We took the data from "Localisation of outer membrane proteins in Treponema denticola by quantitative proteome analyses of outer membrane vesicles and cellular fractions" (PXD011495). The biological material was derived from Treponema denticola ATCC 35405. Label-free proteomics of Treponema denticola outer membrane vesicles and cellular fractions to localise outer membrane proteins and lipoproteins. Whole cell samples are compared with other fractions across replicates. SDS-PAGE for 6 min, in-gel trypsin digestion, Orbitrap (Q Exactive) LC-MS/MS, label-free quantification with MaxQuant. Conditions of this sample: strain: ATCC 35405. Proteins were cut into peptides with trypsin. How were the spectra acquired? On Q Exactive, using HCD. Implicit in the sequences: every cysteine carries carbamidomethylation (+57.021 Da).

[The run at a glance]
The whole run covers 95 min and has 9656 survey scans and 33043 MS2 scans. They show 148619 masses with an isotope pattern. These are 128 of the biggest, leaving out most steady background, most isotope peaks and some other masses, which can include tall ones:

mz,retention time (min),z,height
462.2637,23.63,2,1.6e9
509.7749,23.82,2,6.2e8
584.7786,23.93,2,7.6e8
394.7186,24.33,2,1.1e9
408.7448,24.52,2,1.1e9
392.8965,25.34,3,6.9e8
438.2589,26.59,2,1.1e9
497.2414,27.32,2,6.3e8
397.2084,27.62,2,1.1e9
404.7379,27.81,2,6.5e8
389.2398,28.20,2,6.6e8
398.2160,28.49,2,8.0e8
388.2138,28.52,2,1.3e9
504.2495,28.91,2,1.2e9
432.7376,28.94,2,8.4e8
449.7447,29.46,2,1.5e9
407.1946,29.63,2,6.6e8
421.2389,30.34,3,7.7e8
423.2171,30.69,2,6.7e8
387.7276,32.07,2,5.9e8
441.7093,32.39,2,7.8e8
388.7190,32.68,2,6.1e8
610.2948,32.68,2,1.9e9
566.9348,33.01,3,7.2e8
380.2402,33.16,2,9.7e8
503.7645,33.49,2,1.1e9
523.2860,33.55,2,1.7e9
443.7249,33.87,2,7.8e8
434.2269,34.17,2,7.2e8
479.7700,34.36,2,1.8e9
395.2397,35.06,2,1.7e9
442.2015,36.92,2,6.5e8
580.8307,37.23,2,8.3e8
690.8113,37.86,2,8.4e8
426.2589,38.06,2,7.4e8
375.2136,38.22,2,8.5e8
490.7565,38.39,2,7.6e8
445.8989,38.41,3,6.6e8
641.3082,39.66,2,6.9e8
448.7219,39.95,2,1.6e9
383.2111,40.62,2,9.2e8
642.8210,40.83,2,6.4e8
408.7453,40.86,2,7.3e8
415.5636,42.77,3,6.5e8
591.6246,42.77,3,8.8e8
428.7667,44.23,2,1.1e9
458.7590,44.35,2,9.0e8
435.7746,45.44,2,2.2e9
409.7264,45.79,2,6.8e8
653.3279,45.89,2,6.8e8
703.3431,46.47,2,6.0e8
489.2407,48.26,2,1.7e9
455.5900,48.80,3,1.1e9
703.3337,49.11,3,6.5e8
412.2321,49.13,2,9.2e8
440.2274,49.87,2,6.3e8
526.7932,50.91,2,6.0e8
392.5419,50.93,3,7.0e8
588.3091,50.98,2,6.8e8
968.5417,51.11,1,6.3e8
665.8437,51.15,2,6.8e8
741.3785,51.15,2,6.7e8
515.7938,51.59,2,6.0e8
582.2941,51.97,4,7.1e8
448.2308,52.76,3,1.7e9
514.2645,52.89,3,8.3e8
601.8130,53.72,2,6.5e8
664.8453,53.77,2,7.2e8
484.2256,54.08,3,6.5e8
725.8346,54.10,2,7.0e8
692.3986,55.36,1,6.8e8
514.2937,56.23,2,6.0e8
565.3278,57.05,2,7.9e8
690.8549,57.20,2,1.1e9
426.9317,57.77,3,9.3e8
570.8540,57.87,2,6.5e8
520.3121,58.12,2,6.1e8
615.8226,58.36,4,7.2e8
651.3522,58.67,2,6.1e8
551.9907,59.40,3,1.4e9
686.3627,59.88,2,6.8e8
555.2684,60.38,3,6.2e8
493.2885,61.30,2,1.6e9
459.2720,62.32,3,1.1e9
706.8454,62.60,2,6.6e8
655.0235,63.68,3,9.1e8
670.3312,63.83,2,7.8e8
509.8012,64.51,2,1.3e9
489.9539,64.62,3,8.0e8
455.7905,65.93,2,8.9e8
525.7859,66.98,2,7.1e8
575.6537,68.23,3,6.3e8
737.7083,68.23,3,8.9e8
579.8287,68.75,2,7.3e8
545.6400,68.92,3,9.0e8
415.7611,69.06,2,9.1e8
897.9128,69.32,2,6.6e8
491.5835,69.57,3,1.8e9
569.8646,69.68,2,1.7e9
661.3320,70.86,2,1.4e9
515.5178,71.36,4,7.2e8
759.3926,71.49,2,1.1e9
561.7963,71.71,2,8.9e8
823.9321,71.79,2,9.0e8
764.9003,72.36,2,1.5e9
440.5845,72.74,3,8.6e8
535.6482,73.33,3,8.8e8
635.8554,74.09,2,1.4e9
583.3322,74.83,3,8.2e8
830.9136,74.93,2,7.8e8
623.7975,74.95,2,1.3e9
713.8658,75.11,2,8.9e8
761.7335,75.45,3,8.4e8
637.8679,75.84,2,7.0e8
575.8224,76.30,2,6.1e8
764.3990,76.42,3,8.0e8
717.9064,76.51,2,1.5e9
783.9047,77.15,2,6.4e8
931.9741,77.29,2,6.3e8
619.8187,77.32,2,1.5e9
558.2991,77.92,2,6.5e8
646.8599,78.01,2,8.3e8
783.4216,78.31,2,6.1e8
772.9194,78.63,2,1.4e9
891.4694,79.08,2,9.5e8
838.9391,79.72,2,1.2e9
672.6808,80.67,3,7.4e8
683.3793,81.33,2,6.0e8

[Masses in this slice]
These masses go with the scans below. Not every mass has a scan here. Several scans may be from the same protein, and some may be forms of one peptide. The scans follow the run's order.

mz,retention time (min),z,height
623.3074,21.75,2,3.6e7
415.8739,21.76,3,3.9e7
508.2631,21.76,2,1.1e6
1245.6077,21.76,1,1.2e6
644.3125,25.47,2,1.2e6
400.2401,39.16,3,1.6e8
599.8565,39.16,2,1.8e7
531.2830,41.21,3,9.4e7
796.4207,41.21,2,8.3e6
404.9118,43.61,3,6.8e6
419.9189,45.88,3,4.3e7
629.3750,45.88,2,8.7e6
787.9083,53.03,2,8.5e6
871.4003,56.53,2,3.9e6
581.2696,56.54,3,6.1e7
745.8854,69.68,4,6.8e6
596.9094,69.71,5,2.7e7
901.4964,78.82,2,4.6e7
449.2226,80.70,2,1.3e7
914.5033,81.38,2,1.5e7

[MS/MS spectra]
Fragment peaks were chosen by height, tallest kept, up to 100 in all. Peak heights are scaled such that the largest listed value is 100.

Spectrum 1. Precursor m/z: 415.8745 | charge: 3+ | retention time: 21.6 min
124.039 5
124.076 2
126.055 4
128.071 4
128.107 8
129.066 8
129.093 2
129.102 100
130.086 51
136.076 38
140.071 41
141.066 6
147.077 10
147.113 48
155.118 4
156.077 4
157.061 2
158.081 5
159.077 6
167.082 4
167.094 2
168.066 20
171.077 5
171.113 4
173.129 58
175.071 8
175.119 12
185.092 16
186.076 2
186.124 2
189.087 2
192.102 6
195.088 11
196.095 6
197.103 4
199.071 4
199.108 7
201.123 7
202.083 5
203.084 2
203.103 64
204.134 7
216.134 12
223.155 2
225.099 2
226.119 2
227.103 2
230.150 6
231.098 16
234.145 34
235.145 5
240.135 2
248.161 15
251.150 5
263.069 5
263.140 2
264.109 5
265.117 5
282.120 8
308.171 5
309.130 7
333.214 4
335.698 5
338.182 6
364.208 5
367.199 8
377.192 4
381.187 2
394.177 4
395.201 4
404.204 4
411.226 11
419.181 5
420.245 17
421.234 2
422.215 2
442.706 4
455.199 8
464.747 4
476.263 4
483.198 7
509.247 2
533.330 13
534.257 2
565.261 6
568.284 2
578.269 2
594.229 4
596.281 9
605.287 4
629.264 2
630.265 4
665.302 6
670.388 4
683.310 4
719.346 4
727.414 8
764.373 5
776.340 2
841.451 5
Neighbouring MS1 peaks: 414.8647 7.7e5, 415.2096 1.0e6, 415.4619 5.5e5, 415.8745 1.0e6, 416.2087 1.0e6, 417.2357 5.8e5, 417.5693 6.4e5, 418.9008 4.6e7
Annotation: {"147.113": "y1 +K", "234.145": "y2 +S", "333.214": "y3 +V", "420.245": "y4 +S", "533.330": "y5 +L", "670.388": "y6 +H", "335.698": "y6²⁺", "727.414": "y7 +G", "364.208": "y7²⁺", "841.451": "y8 +N", "421.234": "y8²⁺", "464.747": "y9²⁺ +S", "231.098": "b2 +TE", "129.102": "y1-H2O", "130.086": "y1-NH3", "216.134": "y2-H2O", "203.103": "a2", "308.171": "internal GHL", "309.130": "internal NGH", "338.182": "internal HLS", "395.201": "internal GHLS", "422.215": "internal NGHL"}
Potential peptides:
1. TESSNGHLSVSK, secure, 99%

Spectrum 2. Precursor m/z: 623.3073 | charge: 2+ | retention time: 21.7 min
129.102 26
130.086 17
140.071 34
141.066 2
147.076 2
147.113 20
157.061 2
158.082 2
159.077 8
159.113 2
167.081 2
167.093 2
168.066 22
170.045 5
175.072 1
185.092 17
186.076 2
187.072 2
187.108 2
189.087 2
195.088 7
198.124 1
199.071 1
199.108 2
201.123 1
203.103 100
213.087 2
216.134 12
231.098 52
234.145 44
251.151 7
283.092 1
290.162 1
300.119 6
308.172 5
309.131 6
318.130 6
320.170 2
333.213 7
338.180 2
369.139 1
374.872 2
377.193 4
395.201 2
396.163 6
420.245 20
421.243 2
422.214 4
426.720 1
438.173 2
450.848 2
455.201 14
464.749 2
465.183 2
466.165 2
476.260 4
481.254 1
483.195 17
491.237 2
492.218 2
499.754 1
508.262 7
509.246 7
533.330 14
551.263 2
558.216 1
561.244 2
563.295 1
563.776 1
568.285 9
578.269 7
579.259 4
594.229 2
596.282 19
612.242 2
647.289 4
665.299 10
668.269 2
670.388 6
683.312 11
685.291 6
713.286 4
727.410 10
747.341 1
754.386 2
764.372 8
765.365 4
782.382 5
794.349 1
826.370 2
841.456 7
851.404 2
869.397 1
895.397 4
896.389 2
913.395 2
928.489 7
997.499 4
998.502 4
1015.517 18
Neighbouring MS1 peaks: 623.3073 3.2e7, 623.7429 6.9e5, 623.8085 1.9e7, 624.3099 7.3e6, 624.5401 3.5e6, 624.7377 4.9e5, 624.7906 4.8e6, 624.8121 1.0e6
Same neutral mass as scan 1, in a different charge state and at about the same time. The peaks in common include that scan's y2, y3, y4, y5, y6, y7, y8 and y9²⁺.
Annotation: {"147.113": "y1 +K", "234.145": "y2 +S", "333.213": "y3 +V", "420.245": "y4 +S", "533.330": "y5 +L", "670.388": "y6 +H", "727.410": "y7 +G", "841.456": "y8 +N", "928.489": "y9 +S", "464.749": "y9²⁺", "1015.517": "y10 +S", "508.262": "y10²⁺", "231.098": "b2 +TE", "318.130": "b3 +S", "713.286": "b7", "826.370": "b8 +L", "913.395": "b9 +S", "129.102": "y1-H2O", "130.086": "y1-NH3", "216.134": "y2-H2O", "997.499": "y10-H2O", "499.754": "y10-NH3²⁺", "563.776": "y11-H2O²⁺", "213.087": "b2-H2O", "300.119": "b3-H2O", "558.216": "b6-H2O", "895.397": "b9-H2O", "203.103": "a2", "685.291": "a7", "147.076": "internal SS-CO", "157.061": "internal SS-H2O", "159.113": "internal SV-CO", "167.093": "internal GH-CO", "175.072": "internal SS", "187.108": "internal SV", "195.088": "internal GH", "201.123": "internal LS", "251.151": "internal HL", "308.172": "internal GHL", "309.131": "internal NGH", "320.170": "internal HLS-H2O", "338.180": "internal HLS", "395.201": "internal GHLS", "396.163": "internal SNGH", "422.214": "internal NGHL", "998.502": "y10-H2O iso1"}
Potential peptides:
1. TESSNGHLSVSK, secure, 99%

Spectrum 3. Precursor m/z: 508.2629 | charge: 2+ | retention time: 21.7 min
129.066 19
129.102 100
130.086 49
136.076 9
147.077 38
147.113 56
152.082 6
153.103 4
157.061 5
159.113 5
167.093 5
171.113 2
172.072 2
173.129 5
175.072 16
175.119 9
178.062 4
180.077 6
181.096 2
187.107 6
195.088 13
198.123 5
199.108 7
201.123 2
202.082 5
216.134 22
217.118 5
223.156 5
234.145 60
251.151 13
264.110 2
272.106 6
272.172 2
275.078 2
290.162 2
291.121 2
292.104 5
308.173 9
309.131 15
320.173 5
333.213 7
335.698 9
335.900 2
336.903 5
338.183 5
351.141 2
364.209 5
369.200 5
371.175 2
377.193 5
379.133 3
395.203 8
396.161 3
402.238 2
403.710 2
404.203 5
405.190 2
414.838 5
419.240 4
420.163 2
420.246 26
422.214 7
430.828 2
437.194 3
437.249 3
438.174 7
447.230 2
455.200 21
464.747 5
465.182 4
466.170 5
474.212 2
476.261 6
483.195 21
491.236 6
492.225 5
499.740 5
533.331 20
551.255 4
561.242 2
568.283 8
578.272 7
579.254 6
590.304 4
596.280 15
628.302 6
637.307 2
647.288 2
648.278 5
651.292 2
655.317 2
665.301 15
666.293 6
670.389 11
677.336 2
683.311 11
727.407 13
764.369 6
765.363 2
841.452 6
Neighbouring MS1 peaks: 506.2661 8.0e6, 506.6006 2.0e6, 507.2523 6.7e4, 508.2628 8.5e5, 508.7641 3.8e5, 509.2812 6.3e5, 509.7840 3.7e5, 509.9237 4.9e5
Relative to scan 2, the neutral mass is about 230.09 Da lighter. The two peak together, so the shorter may have broken off the longer in the ion source. Recurring here: that scan's y2, y3, y4, y5, y6, y7, y8 and y9²⁺. Moved by the same mass: that scan's b7 to 483.195 (b5 here), b8 to 596.280 (b6 here), b9 to 683.311 (b7 here).
Annotation: {"147.113": "y1 +K", "234.145": "y2 +S", "333.213": "y3 +V", "420.246": "y4 +S", "533.331": "y5 +L", "670.389": "y6 +H", "335.698": "y6²⁺", "727.407": "y7 +G", "364.209": "y7²⁺", "841.452": "y8 +N", "464.747": "y9²⁺ +S", "175.072": "b2 +SS", "483.195": "b5 +NGH", "596.280": "b6 +L", "683.311": "b7 +S", "129.102": "y1-H2O", "130.086": "y1-NH3", "216.134": "y2-H2O", "217.118": "y2-NH3", "402.238": "y4-H2O", "157.061": "b2-H2O", "465.182": "b5-H2O", "466.170": "b5-NH3", "578.272": "b6-H2O", "579.254": "b6-NH3", "665.301": "b7-H2O", "764.369": "b8-H2O", "147.077": "a2", "455.200": "a5", "568.283": "a6", "655.317": "a7", "159.113": "internal SV-CO", "167.093": "internal GH-CO", "172.072": "internal NG", "173.129": "internal LS-CO", "187.107": "internal SV", "195.088": "internal GH", "201.123": "internal LS", "202.082": "internal SN", "223.156": "internal HL-CO", "251.151": "internal HL", "308.173": "internal GHL", "309.131": "internal NGH", "320.173": "internal HLS-H2O", "338.183": "internal HLS", "395.203": "internal GHLS", "396.161": "internal SNGH", "422.214": "internal NGHL", "437.249": "internal HLSV"}
Potential peptides:
1. SSNGHLSVSK, secure, 99%

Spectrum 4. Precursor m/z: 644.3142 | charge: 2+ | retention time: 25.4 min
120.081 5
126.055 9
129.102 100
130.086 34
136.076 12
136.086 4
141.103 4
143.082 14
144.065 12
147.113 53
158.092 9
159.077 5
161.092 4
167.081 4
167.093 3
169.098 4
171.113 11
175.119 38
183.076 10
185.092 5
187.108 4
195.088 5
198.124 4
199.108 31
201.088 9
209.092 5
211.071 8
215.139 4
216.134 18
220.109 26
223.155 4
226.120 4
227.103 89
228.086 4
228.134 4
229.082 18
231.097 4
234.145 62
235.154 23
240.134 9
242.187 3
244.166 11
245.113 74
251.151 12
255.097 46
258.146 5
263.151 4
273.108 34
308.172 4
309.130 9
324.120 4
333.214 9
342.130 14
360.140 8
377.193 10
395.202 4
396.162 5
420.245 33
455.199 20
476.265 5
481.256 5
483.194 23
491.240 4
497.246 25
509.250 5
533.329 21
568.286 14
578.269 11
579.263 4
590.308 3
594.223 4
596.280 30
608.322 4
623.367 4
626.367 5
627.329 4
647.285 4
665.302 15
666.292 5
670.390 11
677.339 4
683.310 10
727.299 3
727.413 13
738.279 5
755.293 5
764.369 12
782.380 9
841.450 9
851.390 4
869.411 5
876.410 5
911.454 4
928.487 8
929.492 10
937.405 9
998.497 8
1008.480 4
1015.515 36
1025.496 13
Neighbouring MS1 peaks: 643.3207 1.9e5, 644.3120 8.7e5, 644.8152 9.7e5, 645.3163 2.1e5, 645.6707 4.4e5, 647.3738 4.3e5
Relative to scan 1, this peptide measures about 42.01 Da heavier. Shared peaks include scan 1's y1, y2, y3, y4, y5, y6, y7 and y8. Moved by the same mass: that scan's b2 to 273.108.
Annotation: {"147.113": "y1 +K", "234.145": "y2 +S", "333.214": "y3 +V", "420.245": "y4 +S", "533.329": "y5 +L", "670.390": "y6 +H", "727.413": "y7 +G", "841.450": "y8 +N", "928.487": "y9 +S", "1015.515": "y10 +S", "144.065": "b1 +[Acetyl]-T", "273.108": "b2 +E", "360.140": "b3 +S", "755.293": "b7", "129.102": "y1-H2O", "130.086": "y1-NH3", "216.134": "y2-H2O", "911.454": "y9-NH3", "998.497": "y10-NH3", "255.097": "b2-H2O", "342.130": "b3-H2O", "937.405": "b9-H2O", "245.113": "a2", "727.299": "a7", "308.172": "internal GHL", "309.130": "internal NGH", "395.202": "internal GHLS", "396.162": "internal SNGH"}
Potential peptides:
1. [Acetyl]-TESSNGHLSVSK, probable, 90%

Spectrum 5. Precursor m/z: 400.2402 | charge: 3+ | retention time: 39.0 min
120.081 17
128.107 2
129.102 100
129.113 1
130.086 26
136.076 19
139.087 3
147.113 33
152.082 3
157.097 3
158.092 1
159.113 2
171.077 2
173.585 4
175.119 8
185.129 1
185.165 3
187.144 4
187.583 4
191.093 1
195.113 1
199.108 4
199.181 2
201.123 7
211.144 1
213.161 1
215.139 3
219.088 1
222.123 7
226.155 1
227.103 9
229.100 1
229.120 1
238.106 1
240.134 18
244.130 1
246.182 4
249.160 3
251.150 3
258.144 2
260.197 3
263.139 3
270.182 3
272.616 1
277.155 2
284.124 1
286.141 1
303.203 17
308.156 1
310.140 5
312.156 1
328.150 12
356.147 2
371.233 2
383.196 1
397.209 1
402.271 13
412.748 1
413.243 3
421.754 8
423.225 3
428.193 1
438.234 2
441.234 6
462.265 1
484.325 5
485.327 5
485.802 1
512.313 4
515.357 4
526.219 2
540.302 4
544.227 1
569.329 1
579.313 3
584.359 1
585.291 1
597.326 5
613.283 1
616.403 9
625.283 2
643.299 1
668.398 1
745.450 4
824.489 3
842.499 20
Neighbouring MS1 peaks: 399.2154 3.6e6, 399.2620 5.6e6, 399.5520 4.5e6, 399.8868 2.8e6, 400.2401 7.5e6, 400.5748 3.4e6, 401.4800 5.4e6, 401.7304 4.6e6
Annotation: {"147.113": "y1 +K", "246.182": "y2 +V", "303.203": "y3 +G", "402.271": "y4 +V", "515.357": "y5 +L", "616.403": "y6 +T", "745.450": "y7 +E", "842.499": "y8 +P", "421.754": "y8²⁺", "485.802": "y9²⁺ +K", "229.120": "b2 +VE", "129.102": "y1-H2O", "130.086": "y1-NH3", "824.489": "y8-H2O", "412.748": "y8-H2O²⁺", "413.243": "y8-NH3²⁺", "201.123": "a2", "270.182": "internal LVG", "310.140": "internal PET-H2O", "328.150": "internal PET", "371.233": "internal TLVG", "441.234": "internal PETL", "540.302": "internal PETLV", "597.326": "internal PETLVG"}
Potential peptides:
1. VEKPETLVGVK, secure, 99%

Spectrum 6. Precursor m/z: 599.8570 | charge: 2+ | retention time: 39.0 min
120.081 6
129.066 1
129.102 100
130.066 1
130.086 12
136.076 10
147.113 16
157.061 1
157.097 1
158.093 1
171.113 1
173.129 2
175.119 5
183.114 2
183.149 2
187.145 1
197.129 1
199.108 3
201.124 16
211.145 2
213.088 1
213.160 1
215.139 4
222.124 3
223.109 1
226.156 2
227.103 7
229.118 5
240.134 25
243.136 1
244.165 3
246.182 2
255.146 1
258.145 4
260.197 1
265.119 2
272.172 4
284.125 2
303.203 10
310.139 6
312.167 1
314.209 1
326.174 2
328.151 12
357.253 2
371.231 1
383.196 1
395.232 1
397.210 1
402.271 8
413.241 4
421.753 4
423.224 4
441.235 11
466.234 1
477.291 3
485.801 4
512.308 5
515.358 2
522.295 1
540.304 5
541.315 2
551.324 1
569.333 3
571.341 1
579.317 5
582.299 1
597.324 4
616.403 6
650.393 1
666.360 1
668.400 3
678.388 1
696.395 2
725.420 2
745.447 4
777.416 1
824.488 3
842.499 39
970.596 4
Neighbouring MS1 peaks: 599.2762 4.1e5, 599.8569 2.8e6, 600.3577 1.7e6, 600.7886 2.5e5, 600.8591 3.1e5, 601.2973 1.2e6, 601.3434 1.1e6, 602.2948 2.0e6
Same neutral mass as scan 5, at another charge and at about the same time. The peaks in common include that scan's y3, y4, y5, y6, y7, y8, y8²⁺ and y9²⁺.
Annotation: {"147.113": "y1 +K", "246.182": "y2 +V", "303.203": "y3 +G", "402.271": "y4 +V", "515.358": "y5 +L", "616.403": "y6 +T", "745.447": "y7 +E", "842.499": "y8 +P", "421.753": "y8²⁺", "970.596": "y9 +K", "485.801": "y9²⁺", "229.118": "b2 +VE", "129.102": "y1-H2O", "130.086": "y1-NH3", "824.488": "y8-H2O", "413.241": "y8-NH3²⁺", "477.291": "y9-NH3²⁺", "541.315": "y10-H2O²⁺", "201.124": "a2", "310.139": "internal PET-H2O", "314.209": "internal TLV", "328.151": "internal PET", "371.231": "internal TLVG", "441.235": "internal PETL", "540.304": "internal PETLV", "597.324": "internal PETLVG"}
Potential peptides:
1. VEKPETLVGVK, secure, 99%

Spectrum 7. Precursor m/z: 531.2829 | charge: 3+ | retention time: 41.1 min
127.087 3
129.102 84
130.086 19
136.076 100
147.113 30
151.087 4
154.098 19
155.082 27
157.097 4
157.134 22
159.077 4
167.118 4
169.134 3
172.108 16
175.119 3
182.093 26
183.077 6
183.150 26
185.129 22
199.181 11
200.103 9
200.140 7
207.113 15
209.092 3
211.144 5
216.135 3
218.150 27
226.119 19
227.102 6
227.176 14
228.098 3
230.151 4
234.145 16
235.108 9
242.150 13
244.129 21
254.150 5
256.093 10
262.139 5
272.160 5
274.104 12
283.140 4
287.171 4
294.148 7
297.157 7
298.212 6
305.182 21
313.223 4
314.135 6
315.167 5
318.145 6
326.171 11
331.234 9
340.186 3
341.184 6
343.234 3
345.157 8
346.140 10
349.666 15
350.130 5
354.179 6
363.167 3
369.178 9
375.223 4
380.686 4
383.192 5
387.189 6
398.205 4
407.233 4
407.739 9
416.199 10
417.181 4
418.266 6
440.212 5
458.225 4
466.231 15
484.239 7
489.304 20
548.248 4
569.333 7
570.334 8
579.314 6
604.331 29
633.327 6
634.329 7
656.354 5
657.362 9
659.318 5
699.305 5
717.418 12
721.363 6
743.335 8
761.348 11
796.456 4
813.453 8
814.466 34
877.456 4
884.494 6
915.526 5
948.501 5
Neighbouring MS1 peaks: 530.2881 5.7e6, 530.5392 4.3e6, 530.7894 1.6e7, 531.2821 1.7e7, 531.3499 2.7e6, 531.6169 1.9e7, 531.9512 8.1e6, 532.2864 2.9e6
Annotation: {"147.113": "y1 +K", "218.150": "y2 +A", "331.234": "y3 +I", "489.304": "y5 +GT", "604.331": "y6 +D", "717.418": "y7 +I", "814.466": "y8 +P", "407.739": "y8²⁺", "915.526": "y9 +T", "200.103": "b2 +QA", "363.167": "b3 +Y", "129.102": "y1-H2O", "130.086": "y1-NH3", "200.140": "y2-H2O", "313.223": "y3-H2O", "796.456": "y8-H2O", "182.093": "b2-H2O", "183.077": "b2-NH3", "345.157": "b3-H2O", "346.140": "b3-NH3", "416.199": "b4-H2O", "417.181": "b4-NH3", "659.318": "b6-H2O", "761.348": "b7-NH3", "380.686": "b7-H2O²⁺", "172.108": "a2", "254.150": "internal GTI-H2O", "256.093": "internal DGT-H2O", "272.160": "internal GTI", "274.104": "internal DGT", "315.167": "internal ADK", "326.171": "internal PID", "383.192": "internal PIDG", "387.189": "internal IDGT", "484.239": "internal PIDGT", "136.076": "imm(Y)"}
Potential peptides:
1. QAYADKTPIDGTIAK, secure, 99%

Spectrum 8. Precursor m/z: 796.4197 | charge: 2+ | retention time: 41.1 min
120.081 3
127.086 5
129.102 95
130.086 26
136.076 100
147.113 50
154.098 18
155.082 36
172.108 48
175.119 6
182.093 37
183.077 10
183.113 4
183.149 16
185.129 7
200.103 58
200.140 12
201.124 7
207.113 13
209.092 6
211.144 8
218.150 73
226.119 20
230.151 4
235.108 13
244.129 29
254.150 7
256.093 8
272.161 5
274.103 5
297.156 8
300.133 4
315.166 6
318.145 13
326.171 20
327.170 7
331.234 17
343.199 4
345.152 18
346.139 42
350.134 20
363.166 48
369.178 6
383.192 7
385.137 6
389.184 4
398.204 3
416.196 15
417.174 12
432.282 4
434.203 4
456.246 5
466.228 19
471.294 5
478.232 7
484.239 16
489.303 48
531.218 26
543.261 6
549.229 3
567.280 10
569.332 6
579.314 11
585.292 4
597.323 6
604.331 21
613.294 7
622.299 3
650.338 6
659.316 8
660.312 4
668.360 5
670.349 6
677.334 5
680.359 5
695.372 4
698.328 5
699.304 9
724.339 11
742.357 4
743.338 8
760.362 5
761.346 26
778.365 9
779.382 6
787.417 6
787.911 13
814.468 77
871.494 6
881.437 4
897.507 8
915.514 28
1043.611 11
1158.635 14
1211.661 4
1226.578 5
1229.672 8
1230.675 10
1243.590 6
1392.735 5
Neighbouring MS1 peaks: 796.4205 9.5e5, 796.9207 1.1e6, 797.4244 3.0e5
The same neutral mass as scan 7, in a different charge state and at about the same time. Shared peaks include scan 7's b3, y1, y2, y3, y5, y6, y8 and y9.
Annotation: {"147.113": "y1 +K", "218.150": "y2 +A", "331.234": "y3 +I", "432.282": "y4 +T", "489.303": "y5 +G", "604.331": "y6 +D", "814.468": "y8 +PI", "915.514": "y9 +T", "1043.611": "y10 +K", "1158.635": "y11 +D", "1229.672": "y12 +A", "1392.735": "y13 +Y", "200.103": "b2 +QA", "363.166": "b3 +Y", "434.203": "b4 +A", "549.229": "b5 +D", "129.102": "y1-H2O", "130.086": "y1-NH3", "200.140": "y2-H2O", "201.124": "y2-NH3", "471.294": "y5-H2O", "897.507": "y9-H2O", "1211.661": "y12-H2O", "182.093": "b2-H2O", "183.077": "b2-NH3", "345.152": "b3-H2O", "346.139": "b3-NH3", "416.196": "b4-H2O", "417.174": "b4-NH3", "531.218": "b5-H2O", "659.316": "b6-H2O", "760.362": "b7-H2O", "761.346": "b7-NH3", "1243.590": "b12-H2O", "622.299": "b12-H2O²⁺", "172.108": "a2", "787.417": "precursor-H2O²⁺", "787.911": "precursor-NH3²⁺", "183.149": "internal PI-CO", "185.129": "internal IA", "207.113": "internal AY-CO", "211.144": "internal PI", "230.151": "internal KT", "235.108": "internal AY", "244.129": "internal DK", "254.150": "internal GTI-H2O", "256.093": "internal DGT-H2O", "272.161": "internal GTI", "274.103": "internal DGT", "315.166": "internal ADK", "326.171": "internal PID", "343.199": "internal GTIA", "350.134": "internal YAD", "383.192": "internal PIDG", "478.232": "internal YADK", "484.239": "internal PIDGT", "597.323": "internal PIDGTI", "136.076": "imm(Y)", "1230.675": "y12 iso1"}
Potential peptides:
1. QAYADKTPIDGTIAK, secure, 99%

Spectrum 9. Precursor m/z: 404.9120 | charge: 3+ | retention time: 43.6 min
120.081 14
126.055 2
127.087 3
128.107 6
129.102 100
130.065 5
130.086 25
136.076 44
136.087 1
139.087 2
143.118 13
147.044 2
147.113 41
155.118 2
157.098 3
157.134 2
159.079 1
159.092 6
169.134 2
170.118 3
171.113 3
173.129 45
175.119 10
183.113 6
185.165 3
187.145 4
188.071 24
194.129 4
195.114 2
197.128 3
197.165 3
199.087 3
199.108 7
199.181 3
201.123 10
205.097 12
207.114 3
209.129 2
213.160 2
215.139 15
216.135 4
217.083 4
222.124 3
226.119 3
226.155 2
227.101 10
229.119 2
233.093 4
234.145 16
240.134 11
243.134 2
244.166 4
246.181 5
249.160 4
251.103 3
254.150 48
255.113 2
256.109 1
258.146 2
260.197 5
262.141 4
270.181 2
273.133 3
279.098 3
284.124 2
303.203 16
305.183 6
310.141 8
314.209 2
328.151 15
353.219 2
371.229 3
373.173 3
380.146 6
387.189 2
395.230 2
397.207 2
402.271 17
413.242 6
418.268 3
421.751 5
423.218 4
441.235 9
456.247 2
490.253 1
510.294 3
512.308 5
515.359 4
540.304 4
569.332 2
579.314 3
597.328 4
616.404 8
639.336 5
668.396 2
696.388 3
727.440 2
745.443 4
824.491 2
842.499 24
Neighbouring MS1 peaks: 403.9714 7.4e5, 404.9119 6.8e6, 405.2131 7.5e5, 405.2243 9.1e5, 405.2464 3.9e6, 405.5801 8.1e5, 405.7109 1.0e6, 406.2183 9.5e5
Against scan 6, this peptide measures about 14.01 Da heavier. Recurring here: that scan's y2, y3, y4, y5, y6, y7, y8 and y8²⁺. Moved by the same mass: that scan's b2 to 243.134.
Annotation: {"147.113": "y1 +K", "246.181": "y2 +V", "303.203": "y3 +G", "402.271": "y4 +V", "515.359": "y5 +L", "616.404": "y6 +T", "745.443": "y7 +E", "842.499": "y8 +P", "421.751": "y8²⁺", "243.134": "b2 +VE[Methyl]", "371.229": "b3 +K", "597.328": "b5 +PE", "129.102": "y1-H2O", "130.086": "y1-NH3", "727.440": "y7-H2O", "824.491": "y8-H2O", "413.242": "y8-NH3²⁺", "353.219": "b3-H2O", "579.314": "b5-H2O", "215.139": "a2", "569.332": "a5", "270.181": "internal LVG", "310.141": "internal PET-H2O", "314.209": "internal TLV", "328.151": "internal PET", "441.235": "internal PETL", "456.247": "internal KPET", "540.304": "internal PETLV"}
Potential peptides:
1. VE[Methyl]KPETLVGVK, probable, 85%
2. other, outside chance, 15%

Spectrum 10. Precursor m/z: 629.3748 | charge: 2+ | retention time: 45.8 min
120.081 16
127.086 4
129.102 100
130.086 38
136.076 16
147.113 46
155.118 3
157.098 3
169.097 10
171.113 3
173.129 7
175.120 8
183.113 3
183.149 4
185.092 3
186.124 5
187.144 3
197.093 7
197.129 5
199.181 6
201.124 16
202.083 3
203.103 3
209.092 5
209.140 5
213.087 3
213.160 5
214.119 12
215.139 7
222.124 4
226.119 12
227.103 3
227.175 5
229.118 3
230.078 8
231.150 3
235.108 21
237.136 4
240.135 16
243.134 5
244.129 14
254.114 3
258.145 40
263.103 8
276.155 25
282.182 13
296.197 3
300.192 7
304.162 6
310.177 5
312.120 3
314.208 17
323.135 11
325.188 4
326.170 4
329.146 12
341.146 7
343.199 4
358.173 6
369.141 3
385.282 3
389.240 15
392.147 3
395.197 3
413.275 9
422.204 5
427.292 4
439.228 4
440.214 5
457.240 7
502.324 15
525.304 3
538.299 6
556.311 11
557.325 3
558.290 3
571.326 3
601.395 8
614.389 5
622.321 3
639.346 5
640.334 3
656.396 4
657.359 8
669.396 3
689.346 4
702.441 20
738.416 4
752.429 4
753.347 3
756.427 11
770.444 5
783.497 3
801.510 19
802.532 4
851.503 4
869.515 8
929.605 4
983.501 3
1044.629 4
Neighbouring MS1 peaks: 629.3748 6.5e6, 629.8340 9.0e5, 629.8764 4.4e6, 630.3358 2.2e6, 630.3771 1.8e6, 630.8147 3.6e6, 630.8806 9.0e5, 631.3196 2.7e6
Annotation: {"147.113": "y1 +K", "276.155": "y2 +E", "389.240": "y3 +I", "502.324": "y4 +L", "601.395": "y5 +V", "702.441": "y6 +T", "801.510": "y7 +V", "929.605": "y8 +K", "1044.629": "y9 +D", "214.119": "b2 +VN", "329.146": "b3 +D", "457.240": "b4 +K", "556.311": "b5 +V", "657.359": "b6 +T", "756.427": "b7 +V", "869.515": "b8 +L", "129.102": "y1-H2O", "130.086": "y1-NH3", "258.145": "y2-H2O", "783.497": "y7-H2O", "571.326": "y10-NH3²⁺", "197.093": "b2-NH3", "312.120": "b3-NH3", "439.228": "b4-H2O", "440.214": "b4-NH3", "538.299": "b5-H2O", "639.346": "b6-H2O", "640.334": "b6-NH3", "738.416": "b7-H2O", "851.503": "b8-H2O", "186.124": "a2", "173.129": "internal VT-CO", "183.113": "internal VT-H2O", "199.181": "internal LI-CO", "201.124": "internal VT", "202.083": "internal ND-CO", "213.160": "internal VL", "215.139": "internal IE-CO", "227.175": "internal LI", "230.078": "internal ND", "243.134": "internal IE", "244.129": "internal DK", "282.182": "internal VTV-H2O", "296.197": "internal TVL-H2O", "300.192": "internal VTV", "314.208": "internal TVL", "343.199": "internal DKV", "358.173": "internal NDK", "413.275": "internal VTVL", "427.292": "internal TVLI"}
Potential peptides:
1. VNDKVTVLIEK, secure, 99%

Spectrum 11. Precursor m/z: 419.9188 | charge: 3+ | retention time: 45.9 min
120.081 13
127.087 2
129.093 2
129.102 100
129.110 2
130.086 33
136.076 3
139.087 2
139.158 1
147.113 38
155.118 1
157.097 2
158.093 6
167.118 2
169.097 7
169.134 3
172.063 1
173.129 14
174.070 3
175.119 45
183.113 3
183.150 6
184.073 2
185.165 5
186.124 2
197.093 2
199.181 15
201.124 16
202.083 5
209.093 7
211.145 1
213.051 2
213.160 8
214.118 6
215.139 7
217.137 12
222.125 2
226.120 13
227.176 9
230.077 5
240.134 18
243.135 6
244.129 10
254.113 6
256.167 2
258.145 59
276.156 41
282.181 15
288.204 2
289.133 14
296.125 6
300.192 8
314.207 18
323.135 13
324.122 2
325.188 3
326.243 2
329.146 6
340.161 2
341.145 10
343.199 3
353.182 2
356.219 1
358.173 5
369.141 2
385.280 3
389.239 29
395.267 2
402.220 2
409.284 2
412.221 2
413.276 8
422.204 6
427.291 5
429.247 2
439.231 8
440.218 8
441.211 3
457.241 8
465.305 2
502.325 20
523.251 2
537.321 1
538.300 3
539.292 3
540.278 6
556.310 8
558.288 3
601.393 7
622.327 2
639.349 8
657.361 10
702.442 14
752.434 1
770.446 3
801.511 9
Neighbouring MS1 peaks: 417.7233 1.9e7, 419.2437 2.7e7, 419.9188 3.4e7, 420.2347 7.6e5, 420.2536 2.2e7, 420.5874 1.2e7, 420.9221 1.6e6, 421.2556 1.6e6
The same neutral mass as scan 10, at another charge and at about the same time. Recurring here: scan 10's b6, y1, y2, y3, y4, y5, y6 and y7.
Annotation: {"147.113": "y1 +K", "276.156": "y2 +E", "389.239": "y3 +I", "502.325": "y4 +L", "601.393": "y5 +V", "702.442": "y6 +T", "801.511": "y7 +V", "465.305": "y8²⁺ +K", "214.118": "b2 +VN", "329.146": "b3 +D", "457.241": "b4 +K", "556.310": "b5 +V", "657.361": "b6 +T", "129.102": "y1-H2O", "130.086": "y1-NH3", "258.145": "y2-H2O", "197.093": "b2-NH3", "439.231": "b4-H2O", "440.218": "b4-NH3", "538.300": "b5-H2O", "639.349": "b6-H2O", "186.124": "a2", "429.247": "a4", "282.181": "internal VTV-H2O", "300.192": "internal VTV", "314.207": "internal TVL", "326.243": "internal VLI", "343.199": "internal DKV", "356.219": "internal LIE", "358.173": "internal NDK", "413.276": "internal VTVL", "427.291": "internal TVLI"}
Potential peptides:
1. VNDKVTVLIEK, secure, 99%

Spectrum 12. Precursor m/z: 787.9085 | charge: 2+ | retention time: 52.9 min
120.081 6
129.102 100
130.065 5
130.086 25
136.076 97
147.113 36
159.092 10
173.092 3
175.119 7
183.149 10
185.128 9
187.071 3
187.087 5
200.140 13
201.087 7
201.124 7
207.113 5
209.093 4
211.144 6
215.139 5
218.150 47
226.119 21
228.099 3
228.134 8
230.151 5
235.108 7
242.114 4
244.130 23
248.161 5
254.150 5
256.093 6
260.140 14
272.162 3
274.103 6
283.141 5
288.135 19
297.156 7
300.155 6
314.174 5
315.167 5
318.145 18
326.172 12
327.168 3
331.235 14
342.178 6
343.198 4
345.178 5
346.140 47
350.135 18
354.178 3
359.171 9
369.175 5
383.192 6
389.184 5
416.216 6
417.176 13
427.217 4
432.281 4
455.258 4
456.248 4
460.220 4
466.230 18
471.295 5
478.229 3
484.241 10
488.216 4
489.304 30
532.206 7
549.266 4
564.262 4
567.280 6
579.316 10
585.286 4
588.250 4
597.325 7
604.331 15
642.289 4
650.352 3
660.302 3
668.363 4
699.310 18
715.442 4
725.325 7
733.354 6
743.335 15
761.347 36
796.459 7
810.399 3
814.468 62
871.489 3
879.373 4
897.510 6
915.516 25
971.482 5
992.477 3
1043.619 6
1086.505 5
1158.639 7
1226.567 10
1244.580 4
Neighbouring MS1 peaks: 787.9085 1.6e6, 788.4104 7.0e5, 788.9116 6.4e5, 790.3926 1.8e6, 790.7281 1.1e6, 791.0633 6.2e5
Against scan 8, this peptide measures about 17.02 Da lighter. The peaks in common include scan 8's y3, y4, y5, y6, y8, y9, y10 and y11. Shifted by that mass: scan 8's b3 to 346.140, b4 to 417.176, b5 to 532.206.
Annotation: {"147.113": "y1 +K", "218.150": "y2 +A", "331.235": "y3 +I", "432.281": "y4 +T", "489.304": "y5 +G", "604.331": "y6 +D", "814.468": "y8 +PI", "915.516": "y9 +T", "1043.619": "y10 +K", "1158.639": "y11 +D", "346.140": "b3 +[Gln->pyro-Glu]-QAY", "417.176": "b4 +A", "532.206": "b5 +D", "660.302": "b6 +K", "761.347": "b7 +T", "971.482": "b9 +PI", "1086.505": "b10 +D", "1244.580": "b12 +GT", "129.102": "y1-H2O", "130.086": "y1-NH3", "200.140": "y2-H2O", "201.124": "y2-NH3", "471.295": "y5-H2O", "796.459": "y8-H2O", "897.510": "y9-H2O", "642.289": "b6-H2O", "743.335": "b7-H2O", "1226.567": "b12-H2O", "318.145": "a3", "389.184": "a4", "733.354": "a7", "183.149": "internal PI-CO", "185.128": "internal IA", "187.071": "internal AD", "207.113": "internal AY-CO", "211.144": "internal PI", "215.139": "internal TI", "230.151": "internal KT", "235.108": "internal AY", "244.130": "internal DK", "254.150": "internal GTI-H2O", "256.093": "internal DGT-H2O", "272.162": "internal GTI", "274.103": "internal DGT", "315.167": "internal ADK", "326.172": "internal PID", "327.168": "internal DKT-H2O", "343.198": "internal GTIA", "345.178": "internal DKT", "350.135": "internal YAD", "383.192": "internal PIDG", "416.216": "internal ADKT", "427.217": "internal TPID", "478.229": "internal YADK", "484.241": "internal PIDGT", "597.325": "internal PIDGTI", "136.076": "imm(Y)"}
Potential peptides:
1. [Gln->pyro-Glu]-QAYADKTPIDGTIAK, secure, 99%

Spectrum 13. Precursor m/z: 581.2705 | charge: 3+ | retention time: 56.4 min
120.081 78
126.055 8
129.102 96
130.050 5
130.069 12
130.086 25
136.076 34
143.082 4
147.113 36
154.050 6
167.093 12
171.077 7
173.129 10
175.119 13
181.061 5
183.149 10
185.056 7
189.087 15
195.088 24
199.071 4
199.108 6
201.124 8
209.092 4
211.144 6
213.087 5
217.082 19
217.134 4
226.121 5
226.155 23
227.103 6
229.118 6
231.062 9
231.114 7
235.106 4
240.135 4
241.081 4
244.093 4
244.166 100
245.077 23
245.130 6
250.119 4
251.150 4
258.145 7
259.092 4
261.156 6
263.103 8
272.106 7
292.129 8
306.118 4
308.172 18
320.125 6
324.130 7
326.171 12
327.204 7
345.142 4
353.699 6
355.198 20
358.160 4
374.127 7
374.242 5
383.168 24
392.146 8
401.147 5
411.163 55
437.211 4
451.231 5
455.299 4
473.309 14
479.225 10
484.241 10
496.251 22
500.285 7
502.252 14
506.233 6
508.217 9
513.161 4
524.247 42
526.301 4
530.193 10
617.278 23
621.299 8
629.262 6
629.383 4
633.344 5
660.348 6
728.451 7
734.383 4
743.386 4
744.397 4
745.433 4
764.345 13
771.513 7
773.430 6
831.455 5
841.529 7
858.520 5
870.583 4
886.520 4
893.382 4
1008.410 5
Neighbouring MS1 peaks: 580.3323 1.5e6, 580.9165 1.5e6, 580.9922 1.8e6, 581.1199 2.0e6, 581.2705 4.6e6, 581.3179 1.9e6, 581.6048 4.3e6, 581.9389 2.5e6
Annotation: {"147.113": "y1 +K", "244.166": "y2 +P", "502.252": "y4 +EE", "617.278": "y5 +D", "764.345": "y6 +F", "893.382": "y7 +E", "1008.410": "y8 +D", "217.082": "b2 +SE", "411.163": "b4 +GH", "524.247": "b5 +I", "621.299": "b6 +P", "734.383": "b7 +L", "129.102": "y1-H2O", "130.086": "y1-NH3", "226.155": "y2-H2O", "355.198": "y3-H2O", "484.241": "y4-H2O", "199.071": "b2-H2O", "506.233": "b5-H2O", "189.087": "a2", "383.168": "a4", "496.251": "a5", "167.093": "internal GH-CO", "183.149": "internal IP-CO", "195.088": "internal GH", "199.108": "internal EP-CO", "201.124": "internal LD-CO", "209.092": "internal EP-H2O", "211.144": "internal IP", "227.103": "internal EP", "229.118": "internal LD", "235.106": "internal FD-CO", "241.081": "internal EE-H2O", "245.077": "internal DE", "251.150": "internal HI", "259.092": "internal EE", "263.103": "internal FD", "306.118": "internal EGH-H2O", "308.172": "internal GHI", "324.130": "internal EGH", "326.171": "internal PLD", "358.160": "internal LDE", "392.146": "internal DEF", "437.211": "internal EGHI", "120.081": "imm(F)"}
Potential peptides:
1. SEGHIPLDEFDEEPK, secure, 99%

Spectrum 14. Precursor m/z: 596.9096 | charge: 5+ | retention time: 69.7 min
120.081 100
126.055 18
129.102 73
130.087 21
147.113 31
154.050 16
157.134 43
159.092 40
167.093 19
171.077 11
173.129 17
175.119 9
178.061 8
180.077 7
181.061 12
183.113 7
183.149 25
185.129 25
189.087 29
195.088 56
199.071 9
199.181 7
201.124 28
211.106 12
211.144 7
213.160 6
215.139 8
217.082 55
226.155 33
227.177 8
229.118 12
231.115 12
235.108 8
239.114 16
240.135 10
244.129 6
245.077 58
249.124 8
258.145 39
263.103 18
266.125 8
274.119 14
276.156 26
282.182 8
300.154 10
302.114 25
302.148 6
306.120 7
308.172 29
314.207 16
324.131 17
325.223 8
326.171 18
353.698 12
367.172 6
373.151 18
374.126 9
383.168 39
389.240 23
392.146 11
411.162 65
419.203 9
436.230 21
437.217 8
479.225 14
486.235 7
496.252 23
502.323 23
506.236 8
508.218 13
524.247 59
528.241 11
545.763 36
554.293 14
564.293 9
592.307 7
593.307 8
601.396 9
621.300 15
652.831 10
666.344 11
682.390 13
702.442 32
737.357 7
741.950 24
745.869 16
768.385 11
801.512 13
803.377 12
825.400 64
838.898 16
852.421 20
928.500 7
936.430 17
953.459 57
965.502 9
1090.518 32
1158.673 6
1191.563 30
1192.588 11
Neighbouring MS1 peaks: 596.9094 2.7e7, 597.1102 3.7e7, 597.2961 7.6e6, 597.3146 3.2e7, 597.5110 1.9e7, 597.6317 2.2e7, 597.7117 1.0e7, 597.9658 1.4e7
Relative to scan 13, the neutral mass is about 1238.72 Da heavier. Shared peaks include that scan's b2, b4, b5, b6 and y1.
Annotation: {"147.113": "y1 +K", "276.156": "y2 +E", "389.240": "y3 +I", "502.323": "y4 +L", "601.396": "y5 +V", "702.442": "y6 +T", "801.512": "y7 +V", "1158.673": "y10 +NDK", "741.950": "y13²⁺ +PKV", "928.500": "y16²⁺ +DEE", "217.082": "b2 +SE", "411.162": "b4 +GH", "524.247": "b5 +I", "621.300": "b6 +P", "1090.518": "b19²⁺", "129.102": "y1-H2O", "130.087": "y1-NH3", "258.145": "y2-H2O", "199.071": "b2-H2O", "506.236": "b5-H2O", "302.148": "b6-H2O²⁺", "189.087": "a2", "383.168": "a4", "496.252": "a5", "593.307": "precursor-H2O⁵⁺", "306.120": "internal EGH-H2O", "308.172": "internal GHI", "314.207": "internal TVL", "324.131": "internal EGH", "325.223": "internal PKV", "326.171": "internal PLD", "392.146": "internal DEF", "437.217": "internal EGHI", "554.293": "internal PKVND", "682.390": "internal PKVNDK", "120.081": "imm(F)"}
Potential peptides:
1. SEGHIPLDEFDEEPKVNDKVTVLIEK, secure, 99%

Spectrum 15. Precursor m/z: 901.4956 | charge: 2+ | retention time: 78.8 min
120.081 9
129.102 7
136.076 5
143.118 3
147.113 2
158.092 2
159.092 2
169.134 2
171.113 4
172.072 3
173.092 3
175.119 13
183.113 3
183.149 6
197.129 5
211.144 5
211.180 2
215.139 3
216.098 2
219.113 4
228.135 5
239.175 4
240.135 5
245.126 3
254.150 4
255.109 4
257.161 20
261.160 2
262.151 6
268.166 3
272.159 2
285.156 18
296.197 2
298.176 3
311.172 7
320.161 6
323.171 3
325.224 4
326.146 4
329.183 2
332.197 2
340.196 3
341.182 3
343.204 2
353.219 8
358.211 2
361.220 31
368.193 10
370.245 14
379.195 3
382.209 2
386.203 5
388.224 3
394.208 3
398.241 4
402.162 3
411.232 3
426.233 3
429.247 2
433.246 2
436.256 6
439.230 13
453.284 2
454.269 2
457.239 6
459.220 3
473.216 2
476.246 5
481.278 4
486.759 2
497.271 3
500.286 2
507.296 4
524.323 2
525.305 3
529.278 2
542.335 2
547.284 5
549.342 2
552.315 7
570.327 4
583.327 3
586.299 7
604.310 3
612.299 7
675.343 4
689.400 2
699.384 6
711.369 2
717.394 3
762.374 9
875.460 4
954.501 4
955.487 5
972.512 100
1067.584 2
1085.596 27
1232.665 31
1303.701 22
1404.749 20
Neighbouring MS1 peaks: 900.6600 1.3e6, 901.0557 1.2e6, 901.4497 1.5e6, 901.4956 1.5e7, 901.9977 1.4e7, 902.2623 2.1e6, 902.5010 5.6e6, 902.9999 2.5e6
Annotation: {"175.119": "y1 +R", "262.151": "y2 +S", "361.220": "y3 +V", "476.246": "y4 +D", "547.284": "y5 +A", "675.343": "y6 +Q", "762.374": "y7 +S", "875.460": "y8 +L", "972.512": "y9 +P", "486.759": "y9²⁺", "1085.596": "y10 +L", "1232.665": "y11 +F", "1303.701": "y12 +A", "1404.749": "y13 +T", "171.113": "b2 +LG", "228.135": "b3 +G", "285.156": "b4 +G", "398.241": "b5 +L", "570.327": "b7 +TA", "717.394": "b8 +F", "158.092": "y1-NH3", "245.126": "y2-NH3", "459.220": "y4-NH3", "529.278": "y5-H2O", "954.501": "y9-H2O", "955.487": "y9-NH3", "1067.584": "y10-H2O", "481.278": "b6-H2O", "552.315": "b7-H2O", "699.384": "b8-H2O", "143.118": "a2", "257.161": "a4", "370.245": "a5", "689.400": "a8", "172.072": "internal GGG", "173.092": "internal TA", "183.149": "internal LP-CO", "197.129": "internal LT-H2O", "211.144": "internal LP", "215.139": "internal LT", "216.098": "internal SQ", "219.113": "internal AF", "254.150": "internal GLT-H2O", "261.160": "internal FL", "272.159": "internal GLT", "298.176": "internal PLS", "311.172": "internal LSQ-H2O", "320.161": "internal TAF", "329.183": "internal LSQ", "332.197": "internal AFL", "358.211": "internal FLP", "402.162": "internal SQAD", "426.233": "internal PLSQ", "429.247": "internal AFLP", "433.246": "internal LTAF", "497.271": "internal PLSQA", "612.299": "internal PLSQAD", "120.081": "imm(F)"}
Potential peptides:
1. LGGGLTAFLPLSQADVSR, secure, 99%

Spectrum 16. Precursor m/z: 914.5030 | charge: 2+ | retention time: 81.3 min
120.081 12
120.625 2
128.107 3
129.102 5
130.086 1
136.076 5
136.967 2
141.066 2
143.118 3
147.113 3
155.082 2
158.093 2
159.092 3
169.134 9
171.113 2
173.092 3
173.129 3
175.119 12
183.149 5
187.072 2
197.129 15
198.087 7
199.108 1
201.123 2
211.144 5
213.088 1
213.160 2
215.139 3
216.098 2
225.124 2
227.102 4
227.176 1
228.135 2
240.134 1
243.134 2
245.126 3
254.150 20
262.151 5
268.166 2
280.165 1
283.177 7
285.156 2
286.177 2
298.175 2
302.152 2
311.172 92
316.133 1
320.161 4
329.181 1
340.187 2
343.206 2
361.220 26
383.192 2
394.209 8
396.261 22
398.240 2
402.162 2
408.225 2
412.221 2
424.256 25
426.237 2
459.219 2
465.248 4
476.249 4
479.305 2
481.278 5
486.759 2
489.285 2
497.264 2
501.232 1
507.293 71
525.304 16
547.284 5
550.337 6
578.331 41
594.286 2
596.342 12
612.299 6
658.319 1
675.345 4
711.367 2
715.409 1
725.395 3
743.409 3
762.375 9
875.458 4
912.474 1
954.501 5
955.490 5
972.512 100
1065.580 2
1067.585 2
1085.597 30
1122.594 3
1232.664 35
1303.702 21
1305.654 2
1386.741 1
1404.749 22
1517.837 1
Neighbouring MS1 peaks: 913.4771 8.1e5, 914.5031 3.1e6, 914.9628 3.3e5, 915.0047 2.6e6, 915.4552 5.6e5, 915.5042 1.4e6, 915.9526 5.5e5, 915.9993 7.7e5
Against scan 15, the neutral mass is about 26.01 Da heavier. Shared peaks include scan 15's y7, y8, y9, y9²⁺, y10, y11, y12 and y13. Moved by the same mass: scan 15's b2 to 197.129, b3 to 254.150, b4 to 311.172, b5 to 424.256, b7 to 596.342.
Annotation: {"175.119": "y1 +R", "262.151": "y2 +S", "361.220": "y3 +V", "476.249": "y4 +D", "547.284": "y5 +A", "675.345": "y6 +Q", "762.375": "y7 +S", "875.458": "y8 +L", "972.512": "y9 +P", "486.759": "y9²⁺", "1085.597": "y10 +L", "1232.664": "y11 +F", "1303.702": "y12 +A", "1404.749": "y13 +T", "1517.837": "y14 +L", "197.129": "b2 +[Delta:H(2)C(2)]-LG", "254.150": "b3 +G", "311.172": "b4 +G", "424.256": "b5 +L", "525.304": "b6 +T", "596.342": "b7 +A", "743.409": "b8 +F", "158.093": "y1-NH3", "245.126": "y2-NH3", "343.206": "y3-H2O", "459.219": "y4-NH3", "658.319": "y6-NH3", "954.501": "y9-H2O", "955.490": "y9-NH3", "1067.585": "y10-H2O", "1386.741": "y13-H2O", "507.293": "b6-H2O", "578.331": "b7-H2O", "725.395": "b8-H2O", "169.134": "a2", "283.177": "a4", "396.261": "a5", "715.409": "a8", "143.118": "internal GL-CO", "155.082": "internal TA-H2O", "171.113": "internal GL", "173.092": "internal TA", "173.129": "internal LS-CO", "183.149": "internal LP-CO", "187.072": "internal AD", "198.087": "internal SQ-H2O", "201.123": "internal LS", "211.144": "internal LP", "215.139": "internal LT", "216.098": "internal SQ", "228.135": "internal GGL", "268.166": "internal LTA-H2O", "280.165": "internal PLS-H2O", "285.156": "internal GGGL", "286.177": "internal LTA", "298.175": "internal PLS", "302.152": "internal TAF-H2O", "320.161": "internal TAF", "329.181": "internal LSQ", "402.162": "internal SQAD", "426.237": "internal PLSQ", "612.299": "internal PLSQAD", "120.081": "imm(F)"}
Potential peptides:
1. [Delta:H(2)C(2)]-LGGGLTAFLPLSQADVSR, probable, 90%

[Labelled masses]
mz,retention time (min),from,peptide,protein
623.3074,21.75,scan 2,TESSNGHLSVSK,cmk
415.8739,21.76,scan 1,TESSNGHLSVSK,cmk
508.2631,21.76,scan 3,SSNGHLSVSK,cmk
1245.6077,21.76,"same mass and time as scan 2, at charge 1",TESSNGHLSVSK,cmk
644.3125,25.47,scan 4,[Acetyl]-TESSNGHLSVSK,cmk
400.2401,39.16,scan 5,VEKPETLVGVK,cmk
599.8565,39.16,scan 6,VEKPETLVGVK,cmk
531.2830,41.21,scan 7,QAYADKTPIDGTIAK,cmk
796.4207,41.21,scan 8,QAYADKTPIDGTIAK,cmk
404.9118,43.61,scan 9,VE[Methyl]KPETLVGVK,cmk
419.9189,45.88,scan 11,VNDKVTVLIEK,cmk
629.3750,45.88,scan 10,VNDKVTVLIEK,cmk
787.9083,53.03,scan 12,[Gln->pyro-Glu]-QAYADKTPIDGTIAK,cmk
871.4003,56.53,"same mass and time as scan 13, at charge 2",SEGHIPLDEFDEEPK,cmk
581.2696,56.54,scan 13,SEGHIPLDEFDEEPK,cmk
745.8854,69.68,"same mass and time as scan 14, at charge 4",SEGHIPLDEFDEEPKVNDKVTVLIEK,cmk
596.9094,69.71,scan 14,SEGHIPLDEFDEEPKVNDKVTVLIEK,cmk
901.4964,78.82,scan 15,LGGGLTAFLPLSQADVSR,cmk
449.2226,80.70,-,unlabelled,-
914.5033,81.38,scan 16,[Delta:H(2)C(2)]-LGGGLTAFLPLSQADVSR,cmk

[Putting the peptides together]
- Scans 1, 2, 3, 4, 5, 6, 7, 8, 9, 10, 11, 12, 13, 14, 15 and 16: 8 peptides of Cytidylate kinase (cmk, Q73KY7). These scans cover residues 296-333, 347-361 and 371-399 of its 811 residues.